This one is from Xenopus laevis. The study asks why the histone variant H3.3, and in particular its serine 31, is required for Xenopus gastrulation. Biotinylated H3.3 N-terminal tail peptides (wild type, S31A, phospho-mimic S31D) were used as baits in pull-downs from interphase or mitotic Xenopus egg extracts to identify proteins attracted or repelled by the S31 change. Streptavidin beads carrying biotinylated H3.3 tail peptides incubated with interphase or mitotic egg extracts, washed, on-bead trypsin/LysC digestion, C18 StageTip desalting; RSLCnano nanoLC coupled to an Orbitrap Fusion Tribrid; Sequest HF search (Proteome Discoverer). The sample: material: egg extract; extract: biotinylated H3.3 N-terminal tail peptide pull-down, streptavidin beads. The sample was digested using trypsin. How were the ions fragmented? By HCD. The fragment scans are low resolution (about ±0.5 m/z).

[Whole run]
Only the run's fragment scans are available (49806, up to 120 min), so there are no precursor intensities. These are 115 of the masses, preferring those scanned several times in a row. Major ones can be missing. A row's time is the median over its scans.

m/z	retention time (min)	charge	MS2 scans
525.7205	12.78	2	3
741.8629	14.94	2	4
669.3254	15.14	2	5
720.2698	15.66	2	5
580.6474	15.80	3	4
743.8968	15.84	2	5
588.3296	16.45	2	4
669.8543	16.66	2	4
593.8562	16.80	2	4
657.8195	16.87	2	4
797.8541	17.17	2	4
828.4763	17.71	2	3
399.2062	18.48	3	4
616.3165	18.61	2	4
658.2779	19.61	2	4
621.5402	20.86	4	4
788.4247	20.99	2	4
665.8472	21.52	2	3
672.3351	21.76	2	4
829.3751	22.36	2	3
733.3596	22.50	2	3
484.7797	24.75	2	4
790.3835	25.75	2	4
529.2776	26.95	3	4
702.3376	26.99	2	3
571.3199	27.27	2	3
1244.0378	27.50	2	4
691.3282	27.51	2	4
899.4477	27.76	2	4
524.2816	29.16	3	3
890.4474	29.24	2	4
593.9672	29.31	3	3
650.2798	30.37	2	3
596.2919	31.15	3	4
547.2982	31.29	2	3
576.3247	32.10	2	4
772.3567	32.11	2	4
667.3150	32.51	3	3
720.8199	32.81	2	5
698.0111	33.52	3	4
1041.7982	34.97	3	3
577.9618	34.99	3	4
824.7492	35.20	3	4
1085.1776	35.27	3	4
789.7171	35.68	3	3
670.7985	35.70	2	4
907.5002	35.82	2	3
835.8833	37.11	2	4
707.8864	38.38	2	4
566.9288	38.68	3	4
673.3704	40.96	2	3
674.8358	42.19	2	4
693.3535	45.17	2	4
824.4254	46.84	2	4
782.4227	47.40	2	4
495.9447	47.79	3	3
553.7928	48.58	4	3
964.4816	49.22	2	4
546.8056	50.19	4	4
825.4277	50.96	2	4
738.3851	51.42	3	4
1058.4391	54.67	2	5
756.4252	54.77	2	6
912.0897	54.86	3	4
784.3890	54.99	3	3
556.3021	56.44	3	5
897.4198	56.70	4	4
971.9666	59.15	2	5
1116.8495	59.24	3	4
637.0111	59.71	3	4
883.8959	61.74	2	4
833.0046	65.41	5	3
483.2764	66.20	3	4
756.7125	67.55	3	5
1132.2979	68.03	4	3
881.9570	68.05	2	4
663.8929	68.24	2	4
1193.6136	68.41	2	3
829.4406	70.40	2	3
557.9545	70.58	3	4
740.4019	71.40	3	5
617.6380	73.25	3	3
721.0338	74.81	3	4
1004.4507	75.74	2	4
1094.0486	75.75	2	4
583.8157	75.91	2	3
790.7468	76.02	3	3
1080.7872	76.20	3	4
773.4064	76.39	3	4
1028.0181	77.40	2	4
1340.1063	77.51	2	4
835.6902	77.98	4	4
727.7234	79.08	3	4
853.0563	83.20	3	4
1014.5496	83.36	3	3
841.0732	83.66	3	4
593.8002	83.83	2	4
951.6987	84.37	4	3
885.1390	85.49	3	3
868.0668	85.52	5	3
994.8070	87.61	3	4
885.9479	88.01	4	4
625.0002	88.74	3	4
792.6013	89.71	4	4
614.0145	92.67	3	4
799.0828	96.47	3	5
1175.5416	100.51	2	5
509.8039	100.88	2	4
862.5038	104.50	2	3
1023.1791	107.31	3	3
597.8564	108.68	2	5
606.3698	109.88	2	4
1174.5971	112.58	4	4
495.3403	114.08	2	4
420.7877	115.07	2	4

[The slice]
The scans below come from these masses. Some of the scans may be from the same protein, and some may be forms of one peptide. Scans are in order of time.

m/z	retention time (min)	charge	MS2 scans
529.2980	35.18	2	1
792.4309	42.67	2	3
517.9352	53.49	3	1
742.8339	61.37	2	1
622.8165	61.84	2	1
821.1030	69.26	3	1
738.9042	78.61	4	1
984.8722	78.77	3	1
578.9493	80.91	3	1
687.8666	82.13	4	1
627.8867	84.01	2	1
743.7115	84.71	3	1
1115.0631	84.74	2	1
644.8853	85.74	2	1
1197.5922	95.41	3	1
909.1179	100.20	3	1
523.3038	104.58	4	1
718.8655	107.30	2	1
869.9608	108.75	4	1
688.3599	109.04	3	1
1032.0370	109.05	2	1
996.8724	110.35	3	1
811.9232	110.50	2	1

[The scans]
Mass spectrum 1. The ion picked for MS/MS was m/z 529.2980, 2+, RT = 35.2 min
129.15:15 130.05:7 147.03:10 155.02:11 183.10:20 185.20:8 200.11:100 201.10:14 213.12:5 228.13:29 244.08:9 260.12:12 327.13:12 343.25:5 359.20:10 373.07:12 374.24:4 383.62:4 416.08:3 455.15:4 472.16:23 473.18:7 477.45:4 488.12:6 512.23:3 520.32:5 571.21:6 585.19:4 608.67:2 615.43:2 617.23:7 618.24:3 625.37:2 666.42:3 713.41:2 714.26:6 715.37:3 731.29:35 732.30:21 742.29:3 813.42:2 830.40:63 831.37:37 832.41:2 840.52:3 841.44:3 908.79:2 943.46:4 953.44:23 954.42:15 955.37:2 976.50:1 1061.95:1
ID: NLVNEEVLK
ID confidence: 0.99
Annotated peaks: 129.15 [y1-18], 147.03 [y1], 200.11 [a2], 228.13 [b2], 260.12 [y2], 327.13 [b3], 359.20 [y3], 472.16 [y8^2+], 488.12 [y4], 520.32 [parent-18^2+], 617.23 [y5], 618.24 [y5 M+1], 714.26 [y6-17], 715.37 [y6-17 M+1], 731.29 [y6], 732.30 [y6 M+1], 813.42 [y7-17], 830.40 [y7], 831.37 [y7 M+1], 943.46 [y8]

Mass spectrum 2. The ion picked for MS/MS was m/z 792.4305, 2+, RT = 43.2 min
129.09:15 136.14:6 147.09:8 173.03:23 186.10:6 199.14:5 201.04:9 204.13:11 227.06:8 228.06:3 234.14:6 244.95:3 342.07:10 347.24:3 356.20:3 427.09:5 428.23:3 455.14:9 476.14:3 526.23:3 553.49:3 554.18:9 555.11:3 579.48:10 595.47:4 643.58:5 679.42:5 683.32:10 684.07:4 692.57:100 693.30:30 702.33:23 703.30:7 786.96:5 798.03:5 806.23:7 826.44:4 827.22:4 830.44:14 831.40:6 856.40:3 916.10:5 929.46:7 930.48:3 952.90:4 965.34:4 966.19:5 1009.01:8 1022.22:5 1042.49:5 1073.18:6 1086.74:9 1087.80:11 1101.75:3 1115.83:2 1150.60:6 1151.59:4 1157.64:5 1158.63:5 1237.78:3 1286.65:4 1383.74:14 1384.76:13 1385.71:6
ID: TVPEDLVKPEELSK
ID confidence: 0.99
Annotated peaks: 129.09 [y1-18], 147.09 [y1], 173.03 [a2], 201.04 [b2], 234.14 [y2], 347.24 [y3], 427.09 [b4], 476.14 [y4], 579.48 [y10^2+], 683.32 [y12-18^2+], 692.57 [y12^2+], 702.33 [y6], 703.30 [y6 M+1], 830.44 [y7], 831.40 [y7 M+1], 929.46 [y8], 930.48 [y8 M+1], 1042.49 [y9], 1157.64 [y10], 1286.65 [y11], 1383.74 [y12], 1384.76 [y12 M+1]

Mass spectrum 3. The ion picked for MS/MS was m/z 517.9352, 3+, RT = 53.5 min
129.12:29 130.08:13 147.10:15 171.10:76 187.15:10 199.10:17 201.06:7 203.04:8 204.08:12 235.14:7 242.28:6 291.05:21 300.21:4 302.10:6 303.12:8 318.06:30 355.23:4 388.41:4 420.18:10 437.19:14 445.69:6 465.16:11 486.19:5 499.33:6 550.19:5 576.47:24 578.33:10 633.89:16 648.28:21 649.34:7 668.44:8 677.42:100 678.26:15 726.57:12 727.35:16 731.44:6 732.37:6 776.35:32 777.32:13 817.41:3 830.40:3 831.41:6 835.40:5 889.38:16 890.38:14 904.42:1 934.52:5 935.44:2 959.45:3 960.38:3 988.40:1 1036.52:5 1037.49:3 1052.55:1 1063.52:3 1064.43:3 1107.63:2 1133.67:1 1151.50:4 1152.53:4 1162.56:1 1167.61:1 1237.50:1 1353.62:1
ID: VVSDDFLKEVESGK
ID confidence: 0.99
Annotated peaks: 129.12 [y1-18], 147.10 [y1], 171.10 [a2], 187.15 [y2-17], 199.10 [b2], 204.08 [y2], 291.05 [y3], 420.18 [y4], 445.69 [y8^2+], 576.47 [y10^2+], 633.89 [y11^2+], 648.28 [y6], 649.34 [y6 M+1], 668.44 [y12-18^2+], 677.42 [y12^2+], 727.35 [y13^2+], 776.35 [y7 or b7], 889.38 [y8], 904.42 [b8], 1036.52 [y9], 1037.49 [y9 M+1], 1151.50 [y10], 1353.62 [y12]

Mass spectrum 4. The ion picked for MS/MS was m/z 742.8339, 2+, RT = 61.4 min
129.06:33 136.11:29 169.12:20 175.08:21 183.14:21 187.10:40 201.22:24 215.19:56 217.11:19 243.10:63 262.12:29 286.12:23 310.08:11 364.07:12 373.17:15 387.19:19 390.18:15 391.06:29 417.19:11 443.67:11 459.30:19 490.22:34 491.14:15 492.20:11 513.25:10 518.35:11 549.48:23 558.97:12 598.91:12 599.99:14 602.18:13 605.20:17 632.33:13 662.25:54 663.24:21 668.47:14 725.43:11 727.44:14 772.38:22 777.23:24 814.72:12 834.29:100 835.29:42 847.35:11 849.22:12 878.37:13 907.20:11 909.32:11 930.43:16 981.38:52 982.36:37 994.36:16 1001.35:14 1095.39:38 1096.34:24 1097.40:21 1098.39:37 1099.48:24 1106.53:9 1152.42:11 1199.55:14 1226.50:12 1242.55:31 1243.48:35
ID: LEFNFGDGDVSER
ID confidence: 0.99
Annotated peaks: 175.08 [y1], 215.19 [a2], 243.10 [b2], 286.12 [y2-18], 373.17 [y3-18 or b3-17], 390.18 [b3], 391.06 [y3], 490.22 [y4], 605.20 [y5], 662.25 [y6], 663.24 [y6 M+1], 777.23 [y7], 834.29 [y8], 835.29 [y8 M+1], 981.38 [y9], 982.36 [y9 M+1], 1095.39 [y10], 1096.34 [y10 M+1], 1242.55 [y11]

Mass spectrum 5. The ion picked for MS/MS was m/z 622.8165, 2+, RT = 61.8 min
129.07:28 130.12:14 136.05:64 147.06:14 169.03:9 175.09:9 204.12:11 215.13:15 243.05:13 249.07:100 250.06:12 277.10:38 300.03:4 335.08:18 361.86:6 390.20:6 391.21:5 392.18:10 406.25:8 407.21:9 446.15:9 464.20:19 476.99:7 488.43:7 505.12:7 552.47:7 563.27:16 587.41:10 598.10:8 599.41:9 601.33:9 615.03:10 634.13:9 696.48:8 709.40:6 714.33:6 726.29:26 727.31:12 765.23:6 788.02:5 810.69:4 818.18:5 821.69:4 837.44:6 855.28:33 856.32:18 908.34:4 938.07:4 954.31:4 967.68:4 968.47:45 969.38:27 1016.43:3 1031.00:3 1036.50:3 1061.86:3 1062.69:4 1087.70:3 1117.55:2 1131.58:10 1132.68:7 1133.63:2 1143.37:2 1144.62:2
ID: LYLEYVEMGK
ID confidence: 0.99
Annotated peaks: 129.07 [y1-18], 136.05 [imm. Y], 147.06 [y1], 204.12 [y2], 249.07 [a2], 277.10 [b2], 335.08 [y3], 390.20 [b3], 446.15 [y4-18], 464.20 [y4], 563.27 [y5], 726.29 [y6], 727.31 [y6 M+1], 837.44 [y7-18], 855.28 [y7], 856.32 [y7 M+1], 968.47 [y8], 969.38 [y8 M+1], 1131.58 [y9], 1132.68 [y9 M+1]

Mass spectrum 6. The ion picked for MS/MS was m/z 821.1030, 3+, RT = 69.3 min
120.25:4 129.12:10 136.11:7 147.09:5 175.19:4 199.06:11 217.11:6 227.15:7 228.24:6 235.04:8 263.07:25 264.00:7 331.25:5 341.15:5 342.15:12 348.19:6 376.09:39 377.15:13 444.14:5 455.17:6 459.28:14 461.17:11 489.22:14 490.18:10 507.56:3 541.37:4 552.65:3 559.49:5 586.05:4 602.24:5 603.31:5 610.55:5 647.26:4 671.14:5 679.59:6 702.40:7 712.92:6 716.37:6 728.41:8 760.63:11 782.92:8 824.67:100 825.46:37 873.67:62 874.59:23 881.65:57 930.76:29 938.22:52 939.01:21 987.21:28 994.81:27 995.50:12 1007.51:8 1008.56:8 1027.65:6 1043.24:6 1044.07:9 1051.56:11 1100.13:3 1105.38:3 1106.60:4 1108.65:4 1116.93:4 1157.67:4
ID: FDLLLNPQTTGRPS[Phospho]ILRPSQK
ID confidence: 0.75
Competing matches: FDLLLNPQT[Phospho]TGRPSILRPSQK (0.05)
The site of the modification is ambiguous.
Annotated peaks (best match): 129.12 [y1-18], 147.09 [y1], 235.04 [a2], 263.07 [b2], 348.19 [a3], 376.09 [b3], 377.15 [b3 M+1], 459.28 [y4], 461.17 [a4], 489.22 [b4], 602.24 [b5], 716.37 [b6], 728.41 [y6], 760.63 [y13^2+], 824.67 [y15-98^2+ or y14^2+], 873.67 [y15^2+], 881.65 [y16-98^2+], 930.76 [y16^2+], 938.22 [y17-98^2+], 987.21 [y17^2+], 994.81 [y18-98^2+], 1007.51 [y9-98], 1051.56 [y19-98^2+], 1100.13 [y19^2+], 1108.65 [y20-98^2+], 1157.67 [y20^2+]

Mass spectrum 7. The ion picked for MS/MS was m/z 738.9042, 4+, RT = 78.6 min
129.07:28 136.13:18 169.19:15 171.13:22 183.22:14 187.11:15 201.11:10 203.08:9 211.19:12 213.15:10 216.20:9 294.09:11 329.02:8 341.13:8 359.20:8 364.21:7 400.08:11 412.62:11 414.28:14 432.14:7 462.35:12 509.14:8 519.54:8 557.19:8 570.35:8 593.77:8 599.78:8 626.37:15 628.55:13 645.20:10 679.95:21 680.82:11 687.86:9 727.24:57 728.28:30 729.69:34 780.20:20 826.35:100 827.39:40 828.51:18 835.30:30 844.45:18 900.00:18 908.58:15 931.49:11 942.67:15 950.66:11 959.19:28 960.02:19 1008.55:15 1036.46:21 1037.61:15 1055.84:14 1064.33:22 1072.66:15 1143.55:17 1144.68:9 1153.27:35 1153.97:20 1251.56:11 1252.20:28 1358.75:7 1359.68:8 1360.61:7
ID: VALRGDDVPLTEQTVSQVLQSAKEQIK
ID confidence: 0.99
Annotated peaks: 129.07 [y1-18], 171.13 [b2], 359.20 [y6^2+], 364.21 [b7^2+], 462.35 [b9^2+], 645.20 [y5], 679.95 [y12^2+], 727.24 [b7], 728.28 [b7 M+1], 729.69 [y13^2+], 780.20 [y14^2+], 826.35 [b8], 827.39 [b8 M+1], 844.45 [y15^2+], 908.58 [y16^2+], 931.49 [y8], 959.19 [y17^2+], 1036.46 [b10], 1037.61 [b10 M+1], 1064.33 [y19^2+], 1143.55 [y10], 1144.68 [y10 M+1], 1358.75 [y12], 1359.68 [y12 M+1]

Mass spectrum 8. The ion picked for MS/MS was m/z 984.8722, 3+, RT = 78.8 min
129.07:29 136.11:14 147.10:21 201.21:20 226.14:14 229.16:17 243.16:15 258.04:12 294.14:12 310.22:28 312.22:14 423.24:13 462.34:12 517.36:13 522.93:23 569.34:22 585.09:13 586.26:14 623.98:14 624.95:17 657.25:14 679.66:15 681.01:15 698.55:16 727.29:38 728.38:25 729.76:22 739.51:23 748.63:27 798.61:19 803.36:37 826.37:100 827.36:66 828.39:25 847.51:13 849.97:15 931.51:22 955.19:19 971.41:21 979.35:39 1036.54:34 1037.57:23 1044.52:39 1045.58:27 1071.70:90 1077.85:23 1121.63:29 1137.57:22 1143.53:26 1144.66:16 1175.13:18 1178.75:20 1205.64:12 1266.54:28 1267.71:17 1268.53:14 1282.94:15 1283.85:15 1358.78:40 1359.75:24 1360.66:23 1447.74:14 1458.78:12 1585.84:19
Same neutral mass as scan 7, at another charge and at about the same time. The peaks in common include that scan's b7, b8, b9^2+, b10, y8, y10, y12 and y13^2+.
ID: VALRGDDVPLTEQTVSQVLQSAKEQIK
ID confidence: 0.99
Annotated peaks: 129.07 [y1-18], 147.10 [y1], 423.24 [b4-17], 462.34 [b9^2+], 517.36 [y4], 522.93 [y9^2+], 569.34 [b11^2+], 727.29 [b7], 729.76 [y13^2+], 739.51 [b14-18^2+], 748.63 [b14^2+], 803.36 [y7], 826.37 [b8], 827.36 [b8 M+1], 931.51 [y8], 955.19 [b18^2+], 1036.54 [b10], 1037.57 [b10 M+1], 1044.52 [y9], 1045.58 [y9 M+1], 1137.57 [b11], 1143.53 [y10], 1144.66 [y10 M+1], 1266.54 [b12], 1267.71 [b12 M+1], 1358.78 [y12], 1359.75 [y12 M+1]

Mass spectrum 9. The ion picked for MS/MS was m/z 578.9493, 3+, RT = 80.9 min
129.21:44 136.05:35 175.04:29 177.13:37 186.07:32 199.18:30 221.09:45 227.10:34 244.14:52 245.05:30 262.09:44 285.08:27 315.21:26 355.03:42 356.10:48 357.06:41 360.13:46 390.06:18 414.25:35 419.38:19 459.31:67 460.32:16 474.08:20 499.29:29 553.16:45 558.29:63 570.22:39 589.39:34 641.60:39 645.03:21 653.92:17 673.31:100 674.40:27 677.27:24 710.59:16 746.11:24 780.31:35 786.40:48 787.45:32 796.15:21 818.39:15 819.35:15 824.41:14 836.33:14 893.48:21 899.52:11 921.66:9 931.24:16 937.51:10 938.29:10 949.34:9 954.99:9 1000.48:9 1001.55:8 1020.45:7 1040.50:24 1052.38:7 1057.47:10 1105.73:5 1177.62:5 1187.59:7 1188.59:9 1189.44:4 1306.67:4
ID: EDAIEHFLNLYQDK
ID confidence: 0.99
Annotated peaks: 136.05 [imm. Y], 262.09 [y2], 390.06 [y3], 474.08 [y11^3+], 553.16 [y4], 558.29 [b5], 589.39 [y9^2+], 653.92 [y10^2+], 673.31 [b11^2+], 677.27 [b6-18], 710.59 [y11^2+], 746.11 [y12^2+], 780.31 [y6], 824.41 [b7-18], 893.48 [y7], 1040.50 [y8], 1052.38 [b9-17], 1177.62 [y9], 1306.67 [y10]

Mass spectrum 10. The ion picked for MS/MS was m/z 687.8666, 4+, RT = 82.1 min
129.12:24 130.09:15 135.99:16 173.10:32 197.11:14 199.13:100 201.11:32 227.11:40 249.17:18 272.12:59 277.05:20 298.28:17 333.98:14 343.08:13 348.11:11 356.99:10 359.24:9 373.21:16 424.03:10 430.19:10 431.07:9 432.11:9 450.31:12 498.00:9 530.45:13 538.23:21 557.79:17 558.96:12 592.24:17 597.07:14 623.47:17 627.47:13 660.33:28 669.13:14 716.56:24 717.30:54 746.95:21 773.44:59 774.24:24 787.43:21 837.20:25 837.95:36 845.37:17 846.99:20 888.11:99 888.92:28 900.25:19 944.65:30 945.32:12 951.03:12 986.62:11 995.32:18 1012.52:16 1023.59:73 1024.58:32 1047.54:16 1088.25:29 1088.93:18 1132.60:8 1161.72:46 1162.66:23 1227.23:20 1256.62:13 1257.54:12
ID: IIAEFEGTITQILEDSQRQKETAK
ID confidence: 0.99
Annotated peaks: 129.12 [y1-18], 199.13 [a2], 201.11 [y2-17], 227.11 [b2], 298.28 [b3], 430.19 [y4-18], 660.33 [y11^2+], 717.30 [y12^2+], 773.44 [y13^2+], 888.11 [y15^2+], 944.65 [y16^2+], 945.32 [b17^2+], 995.32 [y17^2+], 1047.54 [a10], 1088.25 [y19^2+], 1161.72 [y20^2+]

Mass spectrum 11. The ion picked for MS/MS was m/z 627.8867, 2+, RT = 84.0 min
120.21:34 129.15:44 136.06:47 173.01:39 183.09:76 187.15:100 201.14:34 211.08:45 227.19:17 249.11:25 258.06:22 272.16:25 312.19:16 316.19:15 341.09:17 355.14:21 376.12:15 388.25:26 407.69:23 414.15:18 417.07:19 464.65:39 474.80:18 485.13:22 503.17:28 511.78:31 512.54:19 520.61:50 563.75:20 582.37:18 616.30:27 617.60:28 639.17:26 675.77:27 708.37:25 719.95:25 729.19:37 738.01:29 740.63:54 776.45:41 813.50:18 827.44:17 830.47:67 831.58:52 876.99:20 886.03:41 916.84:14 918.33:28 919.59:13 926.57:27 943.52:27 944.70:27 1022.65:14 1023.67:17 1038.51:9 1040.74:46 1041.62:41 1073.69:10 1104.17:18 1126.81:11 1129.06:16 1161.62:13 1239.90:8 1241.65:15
ID: TLPLTLLDLQK
ID confidence: 0.99
Annotated peaks: 187.15 [a2], 258.06 [y2-17], 312.19 [b3], 388.25 [y3], 485.13 [y4-18], 503.17 [y4], 520.61 [y9^2+], 616.30 [y5], 639.17 [b6], 729.19 [y6], 813.50 [y7-17], 830.47 [y7], 926.57 [y8-17], 943.52 [y8], 1022.65 [y9-18], 1040.74 [y9]

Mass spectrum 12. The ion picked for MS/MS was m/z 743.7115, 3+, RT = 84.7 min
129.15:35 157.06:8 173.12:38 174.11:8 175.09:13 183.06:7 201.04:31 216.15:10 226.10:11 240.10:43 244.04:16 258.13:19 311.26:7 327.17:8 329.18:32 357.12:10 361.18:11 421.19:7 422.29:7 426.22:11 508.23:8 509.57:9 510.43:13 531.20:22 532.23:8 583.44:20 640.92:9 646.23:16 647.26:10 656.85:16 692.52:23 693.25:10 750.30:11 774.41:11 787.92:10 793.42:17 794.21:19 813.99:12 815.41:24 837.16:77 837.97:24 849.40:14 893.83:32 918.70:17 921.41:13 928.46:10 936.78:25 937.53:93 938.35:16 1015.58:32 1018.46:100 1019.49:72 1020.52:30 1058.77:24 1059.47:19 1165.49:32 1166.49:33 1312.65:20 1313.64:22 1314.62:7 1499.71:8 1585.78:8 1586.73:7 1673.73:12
ID: LSGVSLSSDAFFPFKDNLER
ID confidence: 0.99
Annotated peaks: 157.06 [y1-18], 173.12 [a2], 175.09 [y1], 183.06 [b2-18], 201.04 [b2], 240.10 [b3-18], 258.13 [b3], 329.18 [a4], 357.12 [b4], 426.22 [b5-18], 531.20 [y4], 532.23 [y4 M+1], 583.44 [y9^2+], 646.23 [y5], 656.85 [y10^2+], 692.52 [y11^2+], 750.30 [y12^2+], 774.41 [y6], 793.42 [y13^2+], 837.16 [y14^2+], 893.83 [y15^2+], 921.41 [y7], 936.78 [y16^2+], 1018.46 [y8], 1019.49 [y8 M+1], 1058.77 [y19^2+], 1165.49 [y9], 1312.65 [y10], 1585.78 [y13], 1586.73 [y13 M+1]

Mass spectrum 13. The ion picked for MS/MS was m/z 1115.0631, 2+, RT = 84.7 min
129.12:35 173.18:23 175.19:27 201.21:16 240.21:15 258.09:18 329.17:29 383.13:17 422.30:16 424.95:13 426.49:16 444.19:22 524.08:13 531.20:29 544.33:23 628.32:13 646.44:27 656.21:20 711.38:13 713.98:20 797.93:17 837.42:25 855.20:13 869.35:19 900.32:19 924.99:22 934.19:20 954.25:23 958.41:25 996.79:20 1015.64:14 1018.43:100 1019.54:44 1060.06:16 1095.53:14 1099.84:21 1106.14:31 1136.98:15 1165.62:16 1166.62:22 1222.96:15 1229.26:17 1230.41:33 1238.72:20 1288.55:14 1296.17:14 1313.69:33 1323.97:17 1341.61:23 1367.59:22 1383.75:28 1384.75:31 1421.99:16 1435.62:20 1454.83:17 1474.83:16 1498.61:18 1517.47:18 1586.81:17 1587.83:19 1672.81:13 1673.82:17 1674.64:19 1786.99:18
The same neutral mass as scan 12, at another charge and at about the same time. The peaks in common include scan 12's b2, b3, y1, y4, y5, y8 and y9.
ID: LSGVSLSSDAFFPFKDNLER
ID confidence: 0.99
Annotated peaks: 173.18 [a2], 175.19 [y1], 201.21 [b2], 240.21 [b3-18], 258.09 [b3], 329.17 [a4], 444.19 [b5], 531.20 [y4], 628.32 [y5-18], 646.44 [y5], 1018.43 [y8], 1019.54 [y8 M+1], 1106.14 [parent-18^2+], 1165.62 [y9], 1383.75 [y11], 1498.61 [y12], 1672.81 [y14], 1673.82 [y14 M+1]

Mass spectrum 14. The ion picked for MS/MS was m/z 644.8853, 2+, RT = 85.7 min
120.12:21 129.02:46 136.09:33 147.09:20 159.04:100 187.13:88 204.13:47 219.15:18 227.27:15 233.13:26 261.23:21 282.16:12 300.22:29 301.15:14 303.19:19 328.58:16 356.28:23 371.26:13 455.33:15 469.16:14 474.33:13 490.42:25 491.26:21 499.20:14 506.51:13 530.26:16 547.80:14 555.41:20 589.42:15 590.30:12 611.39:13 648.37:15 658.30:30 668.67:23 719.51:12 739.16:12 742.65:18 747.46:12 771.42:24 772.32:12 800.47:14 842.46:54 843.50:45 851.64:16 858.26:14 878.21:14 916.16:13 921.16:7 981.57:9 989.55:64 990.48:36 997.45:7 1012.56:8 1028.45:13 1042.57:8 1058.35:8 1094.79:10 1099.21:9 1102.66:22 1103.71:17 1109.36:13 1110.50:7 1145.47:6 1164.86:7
ID: SVLFAIQNLVGK
ID confidence: 0.99
Annotated peaks: 120.12 [imm. F], 129.02 [y1-18], 147.09 [y1], 159.04 [a2], 187.13 [b2], 204.13 [y2], 282.16 [b3-18], 300.22 [b3], 303.19 [y3], 530.26 [y5], 658.30 [y6], 771.42 [y7], 772.32 [y7 M+1], 842.46 [y8], 989.55 [y9], 990.48 [y9 M+1], 1102.66 [y10], 1103.71 [y10 M+1]

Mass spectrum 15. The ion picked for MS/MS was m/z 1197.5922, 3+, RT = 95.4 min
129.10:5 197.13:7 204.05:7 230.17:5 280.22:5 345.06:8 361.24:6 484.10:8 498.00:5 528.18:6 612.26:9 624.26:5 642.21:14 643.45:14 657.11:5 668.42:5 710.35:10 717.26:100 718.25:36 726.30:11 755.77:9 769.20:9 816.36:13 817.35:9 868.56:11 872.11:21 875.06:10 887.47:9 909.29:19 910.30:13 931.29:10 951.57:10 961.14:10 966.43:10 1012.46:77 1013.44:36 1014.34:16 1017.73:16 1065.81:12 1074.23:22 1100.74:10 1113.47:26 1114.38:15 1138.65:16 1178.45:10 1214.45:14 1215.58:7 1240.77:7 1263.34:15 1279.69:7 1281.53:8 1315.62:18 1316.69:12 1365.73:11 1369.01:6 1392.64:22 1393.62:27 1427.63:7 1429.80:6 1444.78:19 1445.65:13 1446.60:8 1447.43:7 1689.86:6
ID: TQMLNS[Phospho]PIKADLPSLTENIETTTPVVPADEASK
ID confidence: 0.75
Annotated peaks: 129.10 [y1-18], 230.17 [b2], 361.24 [b3], 657.11 [b6-98], 717.26 [y7], 718.25 [y7 M+1], 816.36 [y8], 817.35 [y8 M+1], 951.57 [y18^2+ or b17-18^2+], 1012.46 [y10], 1013.44 [y10 M+1], 1017.73 [b18^2+], 1074.23 [b19^2+], 1113.47 [y11], 1114.38 [y11 M+1], 1138.65 [b20^2+], 1214.45 [y12 or y23^2+], 1240.77 [y24-18^2+], 1279.69 [b11], 1281.53 [b23-17^2+ or b23-18^2+], 1315.62 [y13], 1316.69 [y13 M+1], 1392.64 [b12], 1427.63 [y14-17], 1444.78 [y14], 1445.65 [y14 M+1], 1689.86 [b15]

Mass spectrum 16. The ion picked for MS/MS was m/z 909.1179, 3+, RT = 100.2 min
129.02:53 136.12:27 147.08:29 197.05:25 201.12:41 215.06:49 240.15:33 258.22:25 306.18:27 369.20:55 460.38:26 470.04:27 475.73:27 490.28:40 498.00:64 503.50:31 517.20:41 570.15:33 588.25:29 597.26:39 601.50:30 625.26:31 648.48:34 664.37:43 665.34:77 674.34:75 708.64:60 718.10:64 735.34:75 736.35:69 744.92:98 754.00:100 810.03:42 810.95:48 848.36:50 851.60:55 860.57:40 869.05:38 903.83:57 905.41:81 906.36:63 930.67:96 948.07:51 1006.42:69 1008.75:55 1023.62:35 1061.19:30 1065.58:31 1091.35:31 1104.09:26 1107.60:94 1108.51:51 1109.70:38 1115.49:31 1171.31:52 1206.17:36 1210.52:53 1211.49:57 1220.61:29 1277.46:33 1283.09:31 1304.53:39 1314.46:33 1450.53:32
ID: [Gln->pyro-Glu]-QWAEVLHFTDHSALTTGLAFGQNAK
ID confidence: 0.99
Annotated peaks: 129.02 [y1-18], 147.08 [y1], 369.20 [b3], 460.38 [y4], 470.04 [a4], 498.00 [b4 or b8^2+], 517.20 [y5], 597.26 [b5], 664.37 [y6], 674.34 [b11^2+], 718.10 [b12^2+], 735.34 [y7], 810.03 [b14^2+], 848.36 [y8], 860.57 [b15^2+ or b24^3+], 905.41 [y9], 1006.42 [y10], 1008.75 [y19^2+], 1107.60 [y11], 1108.51 [y11 M+1], 1210.52 [b10], 1220.61 [y12]

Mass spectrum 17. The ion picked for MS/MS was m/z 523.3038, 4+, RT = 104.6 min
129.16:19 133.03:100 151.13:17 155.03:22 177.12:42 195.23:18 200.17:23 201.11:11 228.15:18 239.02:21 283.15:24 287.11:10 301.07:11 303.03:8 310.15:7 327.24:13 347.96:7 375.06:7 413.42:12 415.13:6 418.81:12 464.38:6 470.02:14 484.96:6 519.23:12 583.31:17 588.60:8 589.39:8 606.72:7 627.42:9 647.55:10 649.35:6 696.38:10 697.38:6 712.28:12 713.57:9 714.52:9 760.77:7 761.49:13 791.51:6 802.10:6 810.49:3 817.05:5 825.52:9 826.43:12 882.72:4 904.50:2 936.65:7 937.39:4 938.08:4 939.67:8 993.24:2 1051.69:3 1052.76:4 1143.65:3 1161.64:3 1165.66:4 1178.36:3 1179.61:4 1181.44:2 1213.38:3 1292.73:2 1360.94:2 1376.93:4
Compared with scan 1, the neutral mass is about 1032.60 Da heavier. Shared peaks include scan 1's b2 and b3. Moved by the same mass: scan 1's y1 to 1179.61 (y10 here), y2 to 1292.73 (y11 here).
ID: NLVNEEVLKLLIELAHSR
ID confidence: 0.99
Annotated peaks: 200.17 [a2 or y3^2+], 228.15 [b2], 310.15 [b3-17], 327.24 [b3], 413.42 [y7^2+], 470.02 [y8^2+ or y4], 583.31 [y5], 696.38 [y12^2+], 712.28 [y6], 802.10 [b14-18^2+], 825.52 [y7 or y14^2+], 882.72 [y15^2+], 1051.69 [y9], 1179.61 [y10], 1292.73 [y11], 1360.94 [b12-18]

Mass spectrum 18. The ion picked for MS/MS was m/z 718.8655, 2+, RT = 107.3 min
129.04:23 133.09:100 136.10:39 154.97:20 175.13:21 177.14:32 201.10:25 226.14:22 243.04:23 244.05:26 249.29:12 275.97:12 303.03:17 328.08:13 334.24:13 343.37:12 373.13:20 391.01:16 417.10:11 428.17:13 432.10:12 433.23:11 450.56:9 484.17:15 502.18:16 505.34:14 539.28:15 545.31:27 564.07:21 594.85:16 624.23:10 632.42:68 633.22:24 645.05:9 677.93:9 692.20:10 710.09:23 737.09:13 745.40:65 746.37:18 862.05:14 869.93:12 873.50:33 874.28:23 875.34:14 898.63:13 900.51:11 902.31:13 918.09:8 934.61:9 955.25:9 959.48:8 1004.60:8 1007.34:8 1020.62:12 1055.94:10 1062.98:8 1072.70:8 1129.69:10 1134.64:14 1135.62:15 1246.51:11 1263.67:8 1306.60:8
ID: [Acetyl]-MENFQLSLSGLR
ID confidence: 0.99
Annotated peaks: 175.13 [y1], 303.03 [b2], 417.10 [b3], 432.10 [y4], 545.31 [y5], 564.07 [b4], 632.42 [y6], 633.22 [y6 M+1], 692.20 [b5], 710.09 [parent-18^2+], 745.40 [y7], 746.37 [y7 M+1], 873.50 [y8], 1020.62 [y9], 1134.64 [y10], 1263.67 [y11]

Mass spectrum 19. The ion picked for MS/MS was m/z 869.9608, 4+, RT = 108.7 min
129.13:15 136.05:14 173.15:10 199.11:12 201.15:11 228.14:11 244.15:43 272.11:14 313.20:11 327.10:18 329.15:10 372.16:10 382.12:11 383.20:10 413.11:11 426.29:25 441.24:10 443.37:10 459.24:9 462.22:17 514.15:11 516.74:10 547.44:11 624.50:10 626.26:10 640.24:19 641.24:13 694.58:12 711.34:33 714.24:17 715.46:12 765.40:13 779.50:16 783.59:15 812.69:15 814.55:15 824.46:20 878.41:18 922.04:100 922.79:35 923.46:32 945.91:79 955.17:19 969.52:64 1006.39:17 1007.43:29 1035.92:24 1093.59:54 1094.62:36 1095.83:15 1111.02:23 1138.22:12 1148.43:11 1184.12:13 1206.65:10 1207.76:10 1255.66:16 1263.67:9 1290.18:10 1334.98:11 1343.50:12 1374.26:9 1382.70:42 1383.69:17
ID: SGVQSIAAPSGSAADKVVIDACNELGIVLAHTNLR
ID confidence: 0.99
Annotated peaks: 244.15 [b3], 372.16 [b4], 441.24 [b5-18], 459.24 [b5], 462.22 [y8^2+], 547.44 [y10^2+], 626.26 [b7-17], 640.24 [y5], 711.34 [y6], 714.24 [b8 or b16^2+], 824.46 [y7], 922.04 [y27^3+], 923.46 [y8], 945.91 [y28^3+], 969.52 [y29^3+], 1035.92 [y31^3+], 1093.59 [y10], 1094.62 [y10 M+1], 1138.22 [y21-18^2+], 1206.65 [y11], 1290.18 [y25^2+], 1382.70 [y27^2+]

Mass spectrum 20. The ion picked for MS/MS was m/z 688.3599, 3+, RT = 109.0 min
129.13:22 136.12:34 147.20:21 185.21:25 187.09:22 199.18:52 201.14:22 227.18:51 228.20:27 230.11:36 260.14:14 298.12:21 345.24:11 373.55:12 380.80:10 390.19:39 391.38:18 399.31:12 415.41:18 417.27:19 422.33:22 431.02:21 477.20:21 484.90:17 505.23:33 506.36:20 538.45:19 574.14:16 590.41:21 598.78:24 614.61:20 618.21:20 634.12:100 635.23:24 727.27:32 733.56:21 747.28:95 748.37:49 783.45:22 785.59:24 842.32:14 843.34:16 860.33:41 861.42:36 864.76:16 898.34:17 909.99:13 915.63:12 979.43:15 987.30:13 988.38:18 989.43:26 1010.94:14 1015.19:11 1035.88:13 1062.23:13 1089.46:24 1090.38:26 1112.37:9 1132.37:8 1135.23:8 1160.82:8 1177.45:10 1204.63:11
ID: IIAEFEGTITQILEDSQR
ID confidence: 0.99
Annotated peaks: 199.18 [a2], 227.18 [b2], 298.12 [b3], 390.19 [y3], 505.23 [y4], 538.45 [b10^2+], 574.14 [b5], 634.12 [y5], 635.23 [y5 M+1], 747.28 [y6], 748.37 [y6 M+1], 843.34 [b8-18 or y7-17], 860.33 [y7], 988.38 [y8], 1089.46 [y9]

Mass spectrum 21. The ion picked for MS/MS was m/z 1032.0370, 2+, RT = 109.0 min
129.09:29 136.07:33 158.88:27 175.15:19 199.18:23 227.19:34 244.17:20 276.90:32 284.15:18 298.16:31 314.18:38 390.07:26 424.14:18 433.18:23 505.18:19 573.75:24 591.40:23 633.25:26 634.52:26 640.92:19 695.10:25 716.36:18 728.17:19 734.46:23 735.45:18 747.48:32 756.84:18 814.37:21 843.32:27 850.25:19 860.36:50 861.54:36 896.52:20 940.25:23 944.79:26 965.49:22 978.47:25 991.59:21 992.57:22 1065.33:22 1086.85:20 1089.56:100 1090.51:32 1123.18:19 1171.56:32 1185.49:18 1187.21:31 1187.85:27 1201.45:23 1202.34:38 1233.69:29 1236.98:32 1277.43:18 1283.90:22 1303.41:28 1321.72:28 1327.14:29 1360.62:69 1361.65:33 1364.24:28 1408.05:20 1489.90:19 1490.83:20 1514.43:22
The same neutral mass as scan 20, in a different charge state and at about the same time. Shared peaks include that scan's b2, b3, y3, y4, y6, y7 and y9.
ID: IIAEFEGTITQILEDSQR
ID confidence: 0.99
Annotated peaks: 175.15 [y1], 199.18 [a2], 227.19 [b2], 298.16 [b3], 390.07 [y3], 505.18 [y4], 747.48 [y6], 843.32 [b8-18 or y7-17], 860.36 [y7], 861.54 [y7 M+1], 1089.56 [y9], 1090.51 [y9 M+1], 1185.49 [b11-18 or y10-17], 1202.34 [y10], 1303.41 [y11], 1360.62 [y12], 1361.65 [y12 M+1], 1489.90 [y13], 1490.83 [y13 M+1]

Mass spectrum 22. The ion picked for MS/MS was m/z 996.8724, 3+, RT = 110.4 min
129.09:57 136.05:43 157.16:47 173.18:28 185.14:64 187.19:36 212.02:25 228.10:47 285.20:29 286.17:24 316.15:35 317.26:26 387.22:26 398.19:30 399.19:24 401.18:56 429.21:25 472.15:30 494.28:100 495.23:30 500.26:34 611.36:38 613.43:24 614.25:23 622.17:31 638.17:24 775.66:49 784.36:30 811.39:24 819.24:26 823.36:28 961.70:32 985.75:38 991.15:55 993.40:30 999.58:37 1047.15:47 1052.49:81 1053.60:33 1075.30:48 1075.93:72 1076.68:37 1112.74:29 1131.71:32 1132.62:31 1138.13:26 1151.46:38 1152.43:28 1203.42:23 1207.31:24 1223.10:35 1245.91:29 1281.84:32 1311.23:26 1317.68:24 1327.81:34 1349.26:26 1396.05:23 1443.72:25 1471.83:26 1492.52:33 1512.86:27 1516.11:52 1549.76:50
ID: AITDVINIGIGGSDLGPLMVTESLKPYSK
ID confidence: 0.99
Annotated peaks: 129.09 [y1-18], 136.05 [imm. Y], 157.16 [a2], 185.14 [b2], 401.18 [b4], 494.28 [y4], 495.23 [y4 M+1], 500.26 [b5], 613.43 [b6], 775.66 [y14^2+], 961.70 [y18^2+], 991.15 [parent-18^3+], 1052.49 [y9], 1053.60 [y9 M+1], 1075.30 [y21^2+], 1131.71 [y22^2+], 1549.76 [y14]

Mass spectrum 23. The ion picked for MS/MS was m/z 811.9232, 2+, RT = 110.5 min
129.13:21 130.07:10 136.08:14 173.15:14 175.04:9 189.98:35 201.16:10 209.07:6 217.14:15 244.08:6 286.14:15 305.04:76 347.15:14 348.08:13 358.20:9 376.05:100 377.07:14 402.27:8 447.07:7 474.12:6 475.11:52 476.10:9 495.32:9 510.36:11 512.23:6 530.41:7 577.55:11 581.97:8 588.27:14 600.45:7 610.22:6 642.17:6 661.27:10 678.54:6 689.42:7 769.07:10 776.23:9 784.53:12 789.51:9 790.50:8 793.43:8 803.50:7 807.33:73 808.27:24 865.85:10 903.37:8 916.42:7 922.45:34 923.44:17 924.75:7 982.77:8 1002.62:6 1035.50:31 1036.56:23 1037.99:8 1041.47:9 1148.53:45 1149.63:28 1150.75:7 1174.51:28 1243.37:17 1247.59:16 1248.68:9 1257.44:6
ID: [Acetyl]-M[Oxidation]DAVLLDPSLYTVK
ID confidence: 0.99
Annotated peaks: 129.13 [y1-18], 136.08 [imm. Y], 189.98 [b1], 305.04 [b2], 347.15 [y3], 376.05 [b3], 377.07 [b3 M+1], 447.07 [a4], 475.11 [b4], 476.10 [b4 M+1], 510.36 [y4], 588.27 [b5], 807.33 [y7], 808.27 [y7 M+1], 922.45 [y8], 923.44 [y8 M+1], 1035.50 [y9], 1036.56 [y9 M+1], 1148.53 [y10], 1149.63 [y10 M+1], 1247.59 [y11], 1248.68 [y11 M+1]

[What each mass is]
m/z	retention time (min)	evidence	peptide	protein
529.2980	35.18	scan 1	NLVNEEVLK	gpi.L
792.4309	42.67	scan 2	TVPEDLVKPEELSK	Pre-mRNA-processing factor 19 (A0A1L8FFG3)
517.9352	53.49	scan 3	VVSDDFLKEVESGK	parp1
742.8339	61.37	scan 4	LEFNFGDGDVSER	tacc3
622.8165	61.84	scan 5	LYLEYVEMGK	tacc3
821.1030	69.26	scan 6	FDLLLNPQTTGRPS[Phospho]ILRPSQK (uncertain)	tacc3, if the peptide is right
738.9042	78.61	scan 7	VALRGDDVPLTEQTVSQVLQSAKEQIK	Copz1
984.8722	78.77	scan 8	VALRGDDVPLTEQTVSQVLQSAKEQIK	Copz1
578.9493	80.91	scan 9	EDAIEHFLNLYQDK	parp1
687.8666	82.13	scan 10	IIAEFEGTITQILEDSQRQKETAK	tacc3
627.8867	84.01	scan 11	TLPLTLLDLQK	Midasin (A0A974HJW6)
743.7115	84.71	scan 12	LSGVSLSSDAFFPFKDNLER	Bifunctional purine biosynthesis protein ATIC (Q6ING0)
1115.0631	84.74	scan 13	LSGVSLSSDAFFPFKDNLER	Bifunctional purine biosynthesis protein ATIC (Q6ING0)
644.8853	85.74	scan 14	SVLFAIQNLVGK	Midasin (A0A974HJW6)
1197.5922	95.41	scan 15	TQMLNS[Phospho]PIKADLPSLTENIETTTPVVPADEASK (uncertain)	tacc3, if the peptide is right
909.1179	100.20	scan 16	[Gln->pyro-Glu]-QWAEVLHFTDHSALTTGLAFGQNAK	Pre-mRNA-processing factor 19 (A0A1L8FFG3)
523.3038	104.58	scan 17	NLVNEEVLKLLIELAHSR	gpi.L
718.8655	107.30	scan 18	[Acetyl]-MENFQLSLSGLR	Midasin (A0A974HJW6)
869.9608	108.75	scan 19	SGVQSIAAPSGSAADKVVIDACNELGIVLAHTNLR	Bifunctional purine biosynthesis protein ATIC (Q6ING0)
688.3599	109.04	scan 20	IIAEFEGTITQILEDSQR	tacc3
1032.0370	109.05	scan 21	IIAEFEGTITQILEDSQR	tacc3
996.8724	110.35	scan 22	AITDVINIGIGGSDLGPLMVTESLKPYSK	gpi.L
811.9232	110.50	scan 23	[Acetyl]-M[Oxidation]DAVLLDPSLYTVK	Copz1

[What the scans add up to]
- Scans 1, 17 and 22: 3 peptides of Glucose-6-phosphate isomerase (gpi.L, A0A1L8GL32). These scans cover residues 57-74 and 147-175 of its 553 residues.
- Scans 2 and 16: 2 peptides of Pre-mRNA-processing factor 19 (LOC108697536, A0A1L8FFG3). These scans cover residues 193-206 and 464-488 of its 504 residues.
- Scans 3 and 9: 2 peptides of Poly [ADP-ribose] polymerase 1 (parp1, P31669). These scans cover residues 437-450 and 591-604 of its 998 residues.
- Scans 4, 5, 10, 20 and 21: 4 peptides of Transforming acidic coiled-coil-containing protein 3 (tacc3, Q9PTG8). These scans cover residues 366-378 and 758-791 of its 931 residues. Scans 6 and 15 may belong here too.
- Scans 7, 8 and 23: 2 peptides of Coatomer subunit zeta (Copz1, Q801P3). These scans cover residues 11-24 and 156-182 of its 187 residues.
- Scans 11, 14 and 18: 3 peptides of Midasin (XELAEV_18027277mg, A0A974HJW6). These scans cover residues 58-69, 2522-2532 and 4525-4536 of its 5606 residues.
- Scans 12, 13 and 19: 2 peptides of Bifunctional purine biosynthesis protein ATIC (LOC443576, Q6ING0). These scans cover residues 532-551 and 555-589 of its 593 residues.